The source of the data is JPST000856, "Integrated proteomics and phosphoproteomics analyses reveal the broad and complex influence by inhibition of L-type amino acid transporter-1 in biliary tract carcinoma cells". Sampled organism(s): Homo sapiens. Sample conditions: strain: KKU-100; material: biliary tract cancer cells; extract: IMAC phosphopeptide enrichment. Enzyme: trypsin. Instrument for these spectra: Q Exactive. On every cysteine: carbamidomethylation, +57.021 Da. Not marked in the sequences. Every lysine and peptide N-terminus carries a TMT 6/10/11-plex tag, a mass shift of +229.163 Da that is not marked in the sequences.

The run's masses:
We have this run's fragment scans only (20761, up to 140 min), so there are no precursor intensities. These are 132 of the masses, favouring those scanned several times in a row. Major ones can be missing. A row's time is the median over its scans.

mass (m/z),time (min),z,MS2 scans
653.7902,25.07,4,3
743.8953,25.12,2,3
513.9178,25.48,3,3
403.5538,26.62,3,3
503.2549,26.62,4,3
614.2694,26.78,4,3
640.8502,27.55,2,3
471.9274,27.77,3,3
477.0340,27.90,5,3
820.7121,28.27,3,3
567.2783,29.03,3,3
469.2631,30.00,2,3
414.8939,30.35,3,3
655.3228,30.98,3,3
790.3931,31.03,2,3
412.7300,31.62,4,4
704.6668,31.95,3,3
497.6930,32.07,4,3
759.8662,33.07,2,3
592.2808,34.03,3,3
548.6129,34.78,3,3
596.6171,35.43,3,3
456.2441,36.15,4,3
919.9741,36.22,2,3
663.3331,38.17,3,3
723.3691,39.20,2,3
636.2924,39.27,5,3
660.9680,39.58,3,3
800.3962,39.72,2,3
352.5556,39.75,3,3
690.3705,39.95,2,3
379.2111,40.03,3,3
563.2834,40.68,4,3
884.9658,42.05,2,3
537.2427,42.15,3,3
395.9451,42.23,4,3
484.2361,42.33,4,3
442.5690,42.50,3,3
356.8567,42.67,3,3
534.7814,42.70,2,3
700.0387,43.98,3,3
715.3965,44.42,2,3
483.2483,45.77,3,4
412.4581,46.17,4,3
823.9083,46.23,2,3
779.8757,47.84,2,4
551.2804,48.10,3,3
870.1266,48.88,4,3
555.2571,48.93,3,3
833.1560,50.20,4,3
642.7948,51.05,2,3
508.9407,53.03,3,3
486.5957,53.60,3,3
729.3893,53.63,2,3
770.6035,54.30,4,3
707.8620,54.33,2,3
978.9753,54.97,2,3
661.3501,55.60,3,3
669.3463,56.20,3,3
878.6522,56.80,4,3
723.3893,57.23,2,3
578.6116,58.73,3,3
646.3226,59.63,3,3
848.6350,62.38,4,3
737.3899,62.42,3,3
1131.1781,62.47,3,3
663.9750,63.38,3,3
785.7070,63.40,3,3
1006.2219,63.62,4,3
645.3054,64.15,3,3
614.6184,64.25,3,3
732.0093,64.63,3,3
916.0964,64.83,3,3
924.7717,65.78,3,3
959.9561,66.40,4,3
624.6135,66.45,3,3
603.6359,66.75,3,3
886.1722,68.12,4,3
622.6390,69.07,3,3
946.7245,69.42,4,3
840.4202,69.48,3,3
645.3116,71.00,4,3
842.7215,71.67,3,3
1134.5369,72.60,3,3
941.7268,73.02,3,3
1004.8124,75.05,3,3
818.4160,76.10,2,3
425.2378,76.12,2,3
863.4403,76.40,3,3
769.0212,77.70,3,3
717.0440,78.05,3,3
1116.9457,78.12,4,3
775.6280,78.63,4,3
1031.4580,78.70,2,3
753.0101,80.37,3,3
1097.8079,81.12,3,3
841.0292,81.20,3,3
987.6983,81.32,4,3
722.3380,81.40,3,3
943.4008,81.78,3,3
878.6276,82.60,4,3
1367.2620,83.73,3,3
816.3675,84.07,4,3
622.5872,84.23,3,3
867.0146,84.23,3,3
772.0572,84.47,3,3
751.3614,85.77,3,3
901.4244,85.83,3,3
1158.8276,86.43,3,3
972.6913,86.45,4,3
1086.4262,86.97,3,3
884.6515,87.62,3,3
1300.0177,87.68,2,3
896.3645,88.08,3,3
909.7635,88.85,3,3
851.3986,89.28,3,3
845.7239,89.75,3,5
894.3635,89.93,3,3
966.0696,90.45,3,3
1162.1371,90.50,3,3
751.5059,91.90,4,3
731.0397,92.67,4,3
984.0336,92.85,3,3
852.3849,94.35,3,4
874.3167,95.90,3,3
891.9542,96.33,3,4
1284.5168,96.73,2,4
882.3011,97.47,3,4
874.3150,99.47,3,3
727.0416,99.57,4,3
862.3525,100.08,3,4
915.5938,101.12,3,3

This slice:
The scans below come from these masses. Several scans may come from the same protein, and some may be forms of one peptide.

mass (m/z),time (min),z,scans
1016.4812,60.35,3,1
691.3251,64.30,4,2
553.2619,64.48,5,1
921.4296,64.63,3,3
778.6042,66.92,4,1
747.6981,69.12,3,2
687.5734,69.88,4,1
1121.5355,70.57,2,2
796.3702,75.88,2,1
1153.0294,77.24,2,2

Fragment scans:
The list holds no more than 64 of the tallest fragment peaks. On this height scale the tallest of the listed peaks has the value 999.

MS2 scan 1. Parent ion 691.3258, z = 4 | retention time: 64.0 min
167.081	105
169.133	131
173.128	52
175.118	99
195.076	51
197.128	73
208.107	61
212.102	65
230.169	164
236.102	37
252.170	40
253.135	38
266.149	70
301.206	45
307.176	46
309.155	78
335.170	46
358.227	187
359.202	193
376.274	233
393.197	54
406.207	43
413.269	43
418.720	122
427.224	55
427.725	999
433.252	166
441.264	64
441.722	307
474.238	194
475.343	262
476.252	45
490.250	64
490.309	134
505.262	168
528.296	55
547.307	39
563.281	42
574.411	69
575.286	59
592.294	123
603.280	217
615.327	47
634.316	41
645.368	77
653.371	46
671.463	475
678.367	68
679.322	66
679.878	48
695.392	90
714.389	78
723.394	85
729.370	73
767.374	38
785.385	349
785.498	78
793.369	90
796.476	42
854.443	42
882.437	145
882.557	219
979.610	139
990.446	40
Interpreted peaks:
175.118,y1 +R
359.202,y3 +PS
301.206,b1 +A
358.227,b2 +G
505.262,b3 +M(+15.99)
592.294,b4 +S
679.322,b5 +S
793.369,b6 +N
695.392,y6-H3PO4
433.252,y8-H3PO4²⁺
547.307,y10-H3PO4²⁺
645.368,y12-H3PO4²⁺
441.264,b3-CH4SO
528.296,b4-CH4SO
615.327,b5-CH4SO
729.370,b6-CH4SO
990.446,b8-H2O
230.169,cleaved tag
Matches:
- AGM(+15.99)SSNQSISS(+79.97)PVLDAVPRT(+79.97)PSR - 55%
- AGM(+15.99)SSNQS(+79.97)ISSPVLDAVPRT(+79.97)PSR - 20%
- AGM(+15.99)SSNQSIS(+79.97)SPVLDAVPRT(+79.97)PSR - 15%
Protein: Serine/arginine repetitive matrix protein 2 (SRRM2, Q9UQ35)

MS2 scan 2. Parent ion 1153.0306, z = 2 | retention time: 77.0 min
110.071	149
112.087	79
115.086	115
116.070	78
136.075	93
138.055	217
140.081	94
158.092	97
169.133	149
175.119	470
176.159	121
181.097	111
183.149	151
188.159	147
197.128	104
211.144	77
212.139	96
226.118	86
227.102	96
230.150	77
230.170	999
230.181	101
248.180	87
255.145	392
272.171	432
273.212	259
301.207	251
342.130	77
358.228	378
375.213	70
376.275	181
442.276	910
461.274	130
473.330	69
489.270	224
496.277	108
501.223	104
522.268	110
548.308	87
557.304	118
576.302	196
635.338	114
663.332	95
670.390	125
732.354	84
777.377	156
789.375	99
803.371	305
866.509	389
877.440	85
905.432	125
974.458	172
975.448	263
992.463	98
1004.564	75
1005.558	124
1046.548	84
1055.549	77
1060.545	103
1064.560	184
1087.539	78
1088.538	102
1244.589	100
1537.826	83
Interpreted peaks:
175.119,y1 +R
272.171,y2 +P
442.276,y4 +AV
557.304,y5 +D
670.390,y6 +L
866.509,y8 +PV
301.207,b1 +A
358.228,b2 +G
489.270,b3 +M
576.302,b4 +S
663.332,b5 +S
777.377,b6 +N
905.432,b7 +Q
992.463,b8 +S
158.092,y1-NH3
255.145,y2-NH3
974.458,b8-H2O
975.448,b8-NH3
1087.539,b9-H2O
273.212,a1
461.274,a3
548.308,a4
635.338,a5
877.440,a7
169.133,int PV-CO
197.128,int PV
496.277,int PVLDA
112.087,R-NH3 immonium
230.170,cleaved tag
1088.538,b9-H2O isotope
Matches:
- AGMSSNQSIS(+79.97)S(+79.97)PVLDAVPR - 90%
- AGMSSNQS(+79.97)ISS(+79.97)PVLDAVPR - 5%
Protein: Serine/arginine repetitive matrix protein 2 (SRRM2, Q9UQ35)

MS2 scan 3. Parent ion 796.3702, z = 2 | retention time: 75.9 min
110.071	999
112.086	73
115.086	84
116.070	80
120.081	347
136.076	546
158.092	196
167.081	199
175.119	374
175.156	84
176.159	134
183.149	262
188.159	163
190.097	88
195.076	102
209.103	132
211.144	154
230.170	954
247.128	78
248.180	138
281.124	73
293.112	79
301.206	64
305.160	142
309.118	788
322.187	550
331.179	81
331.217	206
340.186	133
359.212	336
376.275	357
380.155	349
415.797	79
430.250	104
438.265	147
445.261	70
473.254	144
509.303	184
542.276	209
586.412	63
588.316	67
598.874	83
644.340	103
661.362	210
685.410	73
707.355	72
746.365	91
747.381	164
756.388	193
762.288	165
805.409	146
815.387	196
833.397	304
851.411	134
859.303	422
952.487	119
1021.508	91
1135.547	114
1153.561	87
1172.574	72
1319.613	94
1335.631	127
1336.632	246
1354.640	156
Interpreted peaks:
175.119,y1 +R
322.187,y2 +F
661.362,y5 +PLE
952.487,y8 +FGS
359.212,b1 +E
473.254,b2 +N
158.092,y1-NH3
305.160,y2-NH3
644.340,y5-NH3
1021.508,y9-H3PO4
1135.547,y10-H3PO4
542.276,b3-H3PO4
746.365,b5-H3PO4
833.397,b6-H3PO4
1172.574,b9-H3PO4
331.217,a1
445.261,a2
747.381,precursor-H3PO4²⁺
340.186,int PLE
112.086,R-NH3 immonium
120.081,F immonium
230.170,cleaved tag
Matches:
- ENS(+79.97)FGSPLEFR - 95%
Protein: Serine/arginine repetitive matrix protein 2 (SRRM2, Q9UQ35)

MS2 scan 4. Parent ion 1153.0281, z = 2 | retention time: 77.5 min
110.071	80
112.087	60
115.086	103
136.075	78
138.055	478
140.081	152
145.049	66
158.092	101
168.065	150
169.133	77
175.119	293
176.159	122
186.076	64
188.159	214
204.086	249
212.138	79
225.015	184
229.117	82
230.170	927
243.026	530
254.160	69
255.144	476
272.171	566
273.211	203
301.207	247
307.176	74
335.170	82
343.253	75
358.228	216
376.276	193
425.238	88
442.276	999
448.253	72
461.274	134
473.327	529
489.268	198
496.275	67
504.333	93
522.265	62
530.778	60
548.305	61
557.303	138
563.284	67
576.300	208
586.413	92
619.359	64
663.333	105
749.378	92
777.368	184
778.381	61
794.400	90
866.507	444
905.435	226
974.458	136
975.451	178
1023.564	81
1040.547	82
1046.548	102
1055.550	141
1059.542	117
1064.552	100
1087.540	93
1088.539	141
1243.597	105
The same precursor as scan 2. A modification may sit on another residue here, which would move the fragments between the two sites. Recurring here: that scan's b5, b6, b7, y1, y2, y4, y5 and y8.
Interpreted peaks:
175.119,y1 +R
272.171,y2 +P
442.276,y4 +AV
557.303,y5 +D
866.507,y8 +PVL
301.207,b1 +A
358.228,b2 +G
489.268,b3 +M
576.300,b4 +S
663.333,b5 +S
777.368,b6 +N
905.435,b7 +Q
158.092,y1-NH3
254.160,y2-H2O
255.144,y2-NH3
974.458,b8-H3PO4
1087.540,b9-H3PO4
273.211,a1
461.274,a3
548.305,a4
749.378,a6
229.117,int LD
425.238,int PVLD
496.275,int PVLDA
112.087,R-NH3 immonium
230.170,cleaved tag
Matches:
- AGMSSNQS(+79.97)ISS(+79.97)PVLDAVPR - 65%
- AGMSSNQSIS(+79.97)S(+79.97)PVLDAVPR - 25%
- AGMSSNQS(+79.97)IS(+79.97)SPVLDAVPR - 10%
Protein: Serine/arginine repetitive matrix protein 2 (SRRM2, Q9UQ35)

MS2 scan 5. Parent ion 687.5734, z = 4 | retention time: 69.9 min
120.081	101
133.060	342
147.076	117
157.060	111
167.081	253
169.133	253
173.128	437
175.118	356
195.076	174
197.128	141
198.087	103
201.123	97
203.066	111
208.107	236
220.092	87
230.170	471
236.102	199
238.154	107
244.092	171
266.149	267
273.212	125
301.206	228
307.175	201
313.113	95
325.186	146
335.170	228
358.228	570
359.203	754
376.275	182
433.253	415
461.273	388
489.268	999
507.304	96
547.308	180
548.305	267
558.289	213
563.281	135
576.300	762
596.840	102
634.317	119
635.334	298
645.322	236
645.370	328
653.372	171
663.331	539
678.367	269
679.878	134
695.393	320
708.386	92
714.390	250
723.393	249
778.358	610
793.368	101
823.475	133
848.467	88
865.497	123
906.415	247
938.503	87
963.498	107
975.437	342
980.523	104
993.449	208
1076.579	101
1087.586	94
Against scan 2, this peptide measures about 442.22 Da heavier. Recurring here: that scan's b1, b2, b3, b4, b5 and y1.
Interpreted peaks:
175.118,y1 +R
359.203,y3 +PS
793.368,y6 +PRT(+79.97)
301.206,b1 +A
358.228,b2 +G
489.268,b3 +M
576.300,b4 +S
663.331,b5 +S
778.358,b6 +N(+0.98)
906.415,b7 +Q
695.393,y6-H3PO4
865.497,y8-H3PO4
433.253,y8-H3PO4²⁺
980.523,y9-H3PO4
547.308,y10-H3PO4²⁺
596.840,y11-H3PO4²⁺
645.370,y12-H3PO4²⁺
558.289,b4-H2O
645.322,b5-H2O
975.437,b8-H3PO4
273.212,a1
461.273,a3
548.305,a4
635.334,a5
169.133,int PV-CO
173.128,int IS-CO
197.128,int PV
201.123,int IS
203.066,int SN(+0.98)
244.092,int N(+0.98)Q
230.170,cleaved tag
Matches:
- AGMSSN(+0.98)QS(+79.97)ISSPVLDAVPRT(+79.97)PSR - 85%
Protein: Serine/arginine repetitive matrix protein 2 (SRRM2, Q9UQ35)

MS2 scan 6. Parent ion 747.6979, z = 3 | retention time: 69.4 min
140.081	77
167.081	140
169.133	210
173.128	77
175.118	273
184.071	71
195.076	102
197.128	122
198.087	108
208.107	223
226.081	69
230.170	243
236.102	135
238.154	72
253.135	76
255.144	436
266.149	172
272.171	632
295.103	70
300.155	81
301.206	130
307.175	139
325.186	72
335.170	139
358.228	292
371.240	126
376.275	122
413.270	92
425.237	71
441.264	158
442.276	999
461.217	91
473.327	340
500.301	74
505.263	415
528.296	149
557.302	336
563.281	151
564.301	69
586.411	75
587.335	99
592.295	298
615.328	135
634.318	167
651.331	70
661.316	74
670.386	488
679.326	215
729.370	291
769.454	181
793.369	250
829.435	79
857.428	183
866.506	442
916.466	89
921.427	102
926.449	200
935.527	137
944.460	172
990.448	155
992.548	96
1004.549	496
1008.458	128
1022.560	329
Against scan 2, this peptide measures about 63.97 Da lighter. Recurring here: that scan's b1, b2, y1, y2, y4, y5, y6 and y8.
Interpreted peaks:
175.118,y1 +R
272.171,y2 +P
371.240,y3 +V
442.276,y4 +A
557.302,y5 +D
670.386,y6 +L
769.454,y7 +V
866.506,y8 +P
301.206,b1 +A
358.228,b2 +G
505.263,b3 +M(+15.99)
592.295,b4 +S
679.326,b5 +S
793.369,b6 +N
921.427,b7 +Q
1008.458,b8 +S
255.144,y2-NH3
935.527,y9-H3PO4
1022.560,y10-H3PO4
441.264,b3-CH4SO
528.296,b4-CH4SO
615.328,b5-CH4SO
661.316,b5-H2O
729.370,b6-CH4SO
857.428,b7-CH4SO
944.460,b8-CH4SO
990.448,b8-H2O
564.301,a4
651.331,a5
169.133,int PV-CO
197.128,int PV
300.155,int LDA
425.237,int PVLD
230.170,cleaved tag
Matches:
- AGM(+15.99)SSNQSISS(+79.97)PVLDAVPR - 95%
Protein: Serine/arginine repetitive matrix protein 2 (SRRM2, Q9UQ35)

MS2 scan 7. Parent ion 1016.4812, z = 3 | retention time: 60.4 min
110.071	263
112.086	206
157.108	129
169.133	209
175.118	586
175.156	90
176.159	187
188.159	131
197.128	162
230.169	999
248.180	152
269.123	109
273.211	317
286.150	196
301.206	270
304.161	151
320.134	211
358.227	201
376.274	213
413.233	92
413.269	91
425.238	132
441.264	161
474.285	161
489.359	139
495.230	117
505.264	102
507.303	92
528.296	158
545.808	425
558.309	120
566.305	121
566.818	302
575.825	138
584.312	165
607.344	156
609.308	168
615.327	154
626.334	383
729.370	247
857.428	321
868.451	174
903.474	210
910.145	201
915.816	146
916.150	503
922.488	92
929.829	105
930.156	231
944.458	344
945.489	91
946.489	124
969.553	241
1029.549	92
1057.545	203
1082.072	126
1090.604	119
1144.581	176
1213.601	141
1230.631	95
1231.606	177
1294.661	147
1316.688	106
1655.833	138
Interpreted peaks:
175.118,y1 +R
304.161,y2 +E
301.206,b1 +A
358.227,b2 +G
505.264,b3 +M(+15.99)
157.108,y1-H2O
286.150,y2-H2O
626.334,y5-H3PO4
575.825,y10-H3PO4²⁺
1655.833,y14-NH3
441.264,b3-CH4SO
273.211,a1
425.238,int PVLD
112.086,R-NH3 immonium
230.169,cleaved tag
Matches:
- AGM(+15.99)S(+79.97)SNQSISSPVLDAVPRTPS(+79.97)RER - 40%
- AGM(+15.99)SS(+79.97)NQSISSPVLDAVPRTPS(+79.97)RER - 25%
- AGM(+15.99)S(+79.97)SNQSISSPVLDAVPRT(+79.97)PSRER - 10%
- AGM(+15.99)SS(+79.97)NQSISSPVLDAVPRT(+79.97)PSRER - 5%
Protein: Serine/arginine repetitive matrix protein 2 (SRRM2, Q9UQ35), if the peptide is right

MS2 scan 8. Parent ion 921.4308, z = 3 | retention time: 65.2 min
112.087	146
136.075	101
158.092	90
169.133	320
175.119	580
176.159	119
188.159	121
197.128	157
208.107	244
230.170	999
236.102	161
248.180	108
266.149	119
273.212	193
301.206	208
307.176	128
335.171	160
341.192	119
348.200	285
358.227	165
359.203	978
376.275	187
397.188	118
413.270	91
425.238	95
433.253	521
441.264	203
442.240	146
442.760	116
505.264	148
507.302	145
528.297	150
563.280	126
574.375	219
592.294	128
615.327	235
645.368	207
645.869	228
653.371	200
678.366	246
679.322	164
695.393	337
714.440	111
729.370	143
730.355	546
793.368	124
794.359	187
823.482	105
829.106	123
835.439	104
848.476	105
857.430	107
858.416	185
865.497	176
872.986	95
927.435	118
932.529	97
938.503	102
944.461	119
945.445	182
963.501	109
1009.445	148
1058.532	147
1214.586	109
Interpreted peaks:
175.119,y1 +R
359.203,y3 +PS
397.188,y6²⁺ +PRT(+79.97)
301.206,b1 +A
358.227,b2 +G
505.264,b3 +M(+15.99)
592.294,b4 +S
679.322,b5 +S
793.368,b6 +N
158.092,y1-NH3
341.192,y3-H2O
442.240,y4-H3PO4
695.393,y6-H3PO4
348.200,y6-H3PO4²⁺
865.497,y8-H3PO4
433.253,y8-H3PO4²⁺
645.368,y12-H3PO4²⁺
441.264,b3-CH4SO
528.297,b4-CH4SO
615.327,b5-CH4SO
729.370,b6-CH4SO
857.430,b7-CH4SO
944.461,b8-CH4SO
273.212,a1
425.238,int PVLD
112.087,R-NH3 immonium
230.170,cleaved tag
645.869,y12-H3PO4²⁺ isotope
Matches:
- AGM(+15.99)SSNQSISS(+79.97)PVLDAVPRT(+79.97)PSR - 40%
- AGM(+15.99)SSNQS(+79.97)ISSPVLDAVPRT(+79.97)PSR - 30%
- AGM(+15.99)SS(+79.97)NQSISSPVLDAVPRT(+79.97)PSR - 10%
- AGM(+15.99)SSNQSIS(+79.97)SPVLDAVPRT(+79.97)PSR - 10%
Protein: Serine/arginine repetitive matrix protein 2 (SRRM2, Q9UQ35)

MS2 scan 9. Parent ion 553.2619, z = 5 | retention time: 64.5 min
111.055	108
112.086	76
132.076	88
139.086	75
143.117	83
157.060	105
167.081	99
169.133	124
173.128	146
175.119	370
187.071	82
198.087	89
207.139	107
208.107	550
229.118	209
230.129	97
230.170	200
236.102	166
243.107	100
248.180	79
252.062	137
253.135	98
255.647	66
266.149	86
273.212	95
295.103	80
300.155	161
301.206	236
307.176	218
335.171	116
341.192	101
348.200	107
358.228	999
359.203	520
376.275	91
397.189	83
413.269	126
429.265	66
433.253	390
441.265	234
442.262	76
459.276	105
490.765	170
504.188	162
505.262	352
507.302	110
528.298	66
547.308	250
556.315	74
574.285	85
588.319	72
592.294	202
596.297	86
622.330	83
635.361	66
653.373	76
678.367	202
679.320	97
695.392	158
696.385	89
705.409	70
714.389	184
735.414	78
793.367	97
Interpreted peaks:
175.119,y1 +R
359.203,y3 +PS
397.189,y6²⁺ +PRT(+79.97)
596.297,y10²⁺
301.206,b1 +A
358.228,b2 +G
505.262,b3 +M(+15.99)
592.294,b4 +S
679.320,b5 +S
793.367,b6 +N
341.192,y3-H2O
695.392,y6-H3PO4
348.200,y6-H3PO4²⁺
433.253,y8-H3PO4²⁺
490.765,y9-H3PO4²⁺
547.308,y10-H3PO4²⁺
441.265,b3-CH4SO
528.298,b4-CH4SO
574.285,b4-H2O
273.212,a1
187.071,int DA
229.118,int LD
243.107,int NQ
300.155,int LDA
112.086,R-NH3 immonium
230.170,cleaved tag
Matches:
- AGM(+15.99)SSNQSISS(+79.97)PVLDAVPRT(+79.97)PSR - 40%
- AGM(+15.99)SSNQS(+79.97)ISSPVLDAVPRT(+79.97)PSR - 30%
- AGM(+15.99)SSNQSIS(+79.97)SPVLDAVPRT(+79.97)PSR - 15%
- AGM(+15.99)SS(+79.97)NQSISSPVLDAVPRT(+79.97)PSR - 10%
Protein: Serine/arginine repetitive matrix protein 2 (SRRM2, Q9UQ35)

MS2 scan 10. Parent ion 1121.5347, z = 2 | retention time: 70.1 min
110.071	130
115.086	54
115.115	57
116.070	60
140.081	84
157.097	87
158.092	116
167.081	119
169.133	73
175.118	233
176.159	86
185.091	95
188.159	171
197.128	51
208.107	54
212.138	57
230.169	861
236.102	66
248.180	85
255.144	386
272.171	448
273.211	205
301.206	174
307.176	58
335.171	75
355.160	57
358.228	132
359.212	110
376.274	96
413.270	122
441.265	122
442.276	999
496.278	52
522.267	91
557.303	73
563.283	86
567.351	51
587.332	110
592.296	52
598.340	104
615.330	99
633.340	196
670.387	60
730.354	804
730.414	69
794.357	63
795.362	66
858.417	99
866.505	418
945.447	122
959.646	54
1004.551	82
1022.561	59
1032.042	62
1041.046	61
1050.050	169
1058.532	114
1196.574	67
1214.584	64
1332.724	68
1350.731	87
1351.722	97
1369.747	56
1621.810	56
Interpreted peaks:
175.118,y1 +R
272.171,y2 +P
442.276,y4 +AV
557.303,y5 +D
670.387,y6 +L
866.505,y8 +PV
301.206,b1 +A
358.228,b2 +G
592.296,b4 +M(+15.99)S
158.092,y1-NH3
255.144,y2-NH3
1022.561,y10-H2O
1350.731,y13-H2O
1351.722,y13-NH3
441.265,b3-CH4SO
273.211,a1
496.278,int PVLDA
230.169,cleaved tag
Matches:
- AGM(+15.99)SS(+79.97)NQSISSPVLDAVPR picked at isotope +1 - 40%
- AGM(+15.99)SS(+79.97)N(+0.98)QSISSPVLDAVPR - 35%
- AGM(+15.99)SSNQSISS(+79.97)PVLDAVPR picked at isotope +1 - 10%
Protein: Serine/arginine repetitive matrix protein 2 (SRRM2, Q9UQ35)

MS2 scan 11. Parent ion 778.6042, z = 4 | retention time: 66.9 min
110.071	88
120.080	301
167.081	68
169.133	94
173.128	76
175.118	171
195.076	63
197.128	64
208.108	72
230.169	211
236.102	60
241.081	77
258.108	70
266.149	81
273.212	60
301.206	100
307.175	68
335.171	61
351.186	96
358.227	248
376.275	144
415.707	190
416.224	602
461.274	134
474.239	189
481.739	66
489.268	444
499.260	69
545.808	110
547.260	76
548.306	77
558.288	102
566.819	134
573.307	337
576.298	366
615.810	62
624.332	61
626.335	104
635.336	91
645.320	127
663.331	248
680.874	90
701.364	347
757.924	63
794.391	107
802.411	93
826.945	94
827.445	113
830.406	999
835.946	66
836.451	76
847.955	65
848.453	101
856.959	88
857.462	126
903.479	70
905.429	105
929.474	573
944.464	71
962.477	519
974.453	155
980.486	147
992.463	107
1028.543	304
Relative to scan 2, this peptide measures about 806.34 Da heavier. The peaks in common include that scan's b1, b2, b3, b4, b5, b7, b8 and y1.
Interpreted peaks:
175.118,y1 +R
301.206,b1 +A
358.227,b2 +G
489.268,b3 +M
576.298,b4 +S
663.331,b5 +S
905.429,b7 +NQ
992.463,b8 +S
626.335,y5-H3PO4
615.810,y10-H3PO4²⁺
558.288,b4-H2O
645.320,b5-H2O
974.453,b8-H2O
273.212,a1
461.274,a3
548.306,a4
635.336,a5
230.169,cleaved tag
Matches:
- AGMSSNQSISS(+79.97)PVLDAVPRT(+79.97)PS(+79.97)RER - 55%
- AGMSSNQSIS(+79.97)SPVLDAVPRT(+79.97)PS(+79.97)RER - 25%
Protein: Serine/arginine repetitive matrix protein 2 (SRRM2, Q9UQ35), if the peptide is right

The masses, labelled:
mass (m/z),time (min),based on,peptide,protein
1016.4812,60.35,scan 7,AGM(+15.99)S(+79.97)SNQSISSPVLDAVPRTPS(+79.97)RER (only a guess),"SRRM2, if the peptide is right"
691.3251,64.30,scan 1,AGM(+15.99)SSNQSISS(+79.97)PVLDAVPRT(+79.97)PSR (site uncertain),SRRM2
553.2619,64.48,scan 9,AGM(+15.99)SSNQSISS(+79.97)PVLDAVPRT(+79.97)PSR (site uncertain),SRRM2
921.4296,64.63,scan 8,AGM(+15.99)SSNQSISS(+79.97)PVLDAVPRT(+79.97)PSR (site uncertain),SRRM2
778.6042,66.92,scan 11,AGMSSNQSISS(+79.97)PVLDAVPRT(+79.97)PS(+79.97)RER (uncertain),"SRRM2, if the peptide is right"
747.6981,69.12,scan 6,AGM(+15.99)SSNQSISS(+79.97)PVLDAVPR,SRRM2
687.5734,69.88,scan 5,AGMSSN(+0.98)QS(+79.97)ISSPVLDAVPRT(+79.97)PSR,SRRM2
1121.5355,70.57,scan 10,AGM(+15.99)SS(+79.97)NQSISSPVLDAVPR picked at isotope +1 (modification uncertain),SRRM2
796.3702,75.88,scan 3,ENS(+79.97)FGSPLEFR,SRRM2
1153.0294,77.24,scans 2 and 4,AGMSSNQSIS(+79.97)S(+79.97)PVLDAVPR (site uncertain),SRRM2

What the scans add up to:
- Scans 1, 2, 3, 4, 5, 6, 8, 9 and 10: 3 peptides of Serine/arginine repetitive matrix protein 2 (SRRM2, Q9UQ35). These scans cover residues 1324-1334 and 1394-1416 of its 2752 residues. Scans 7 and 11 may belong here too.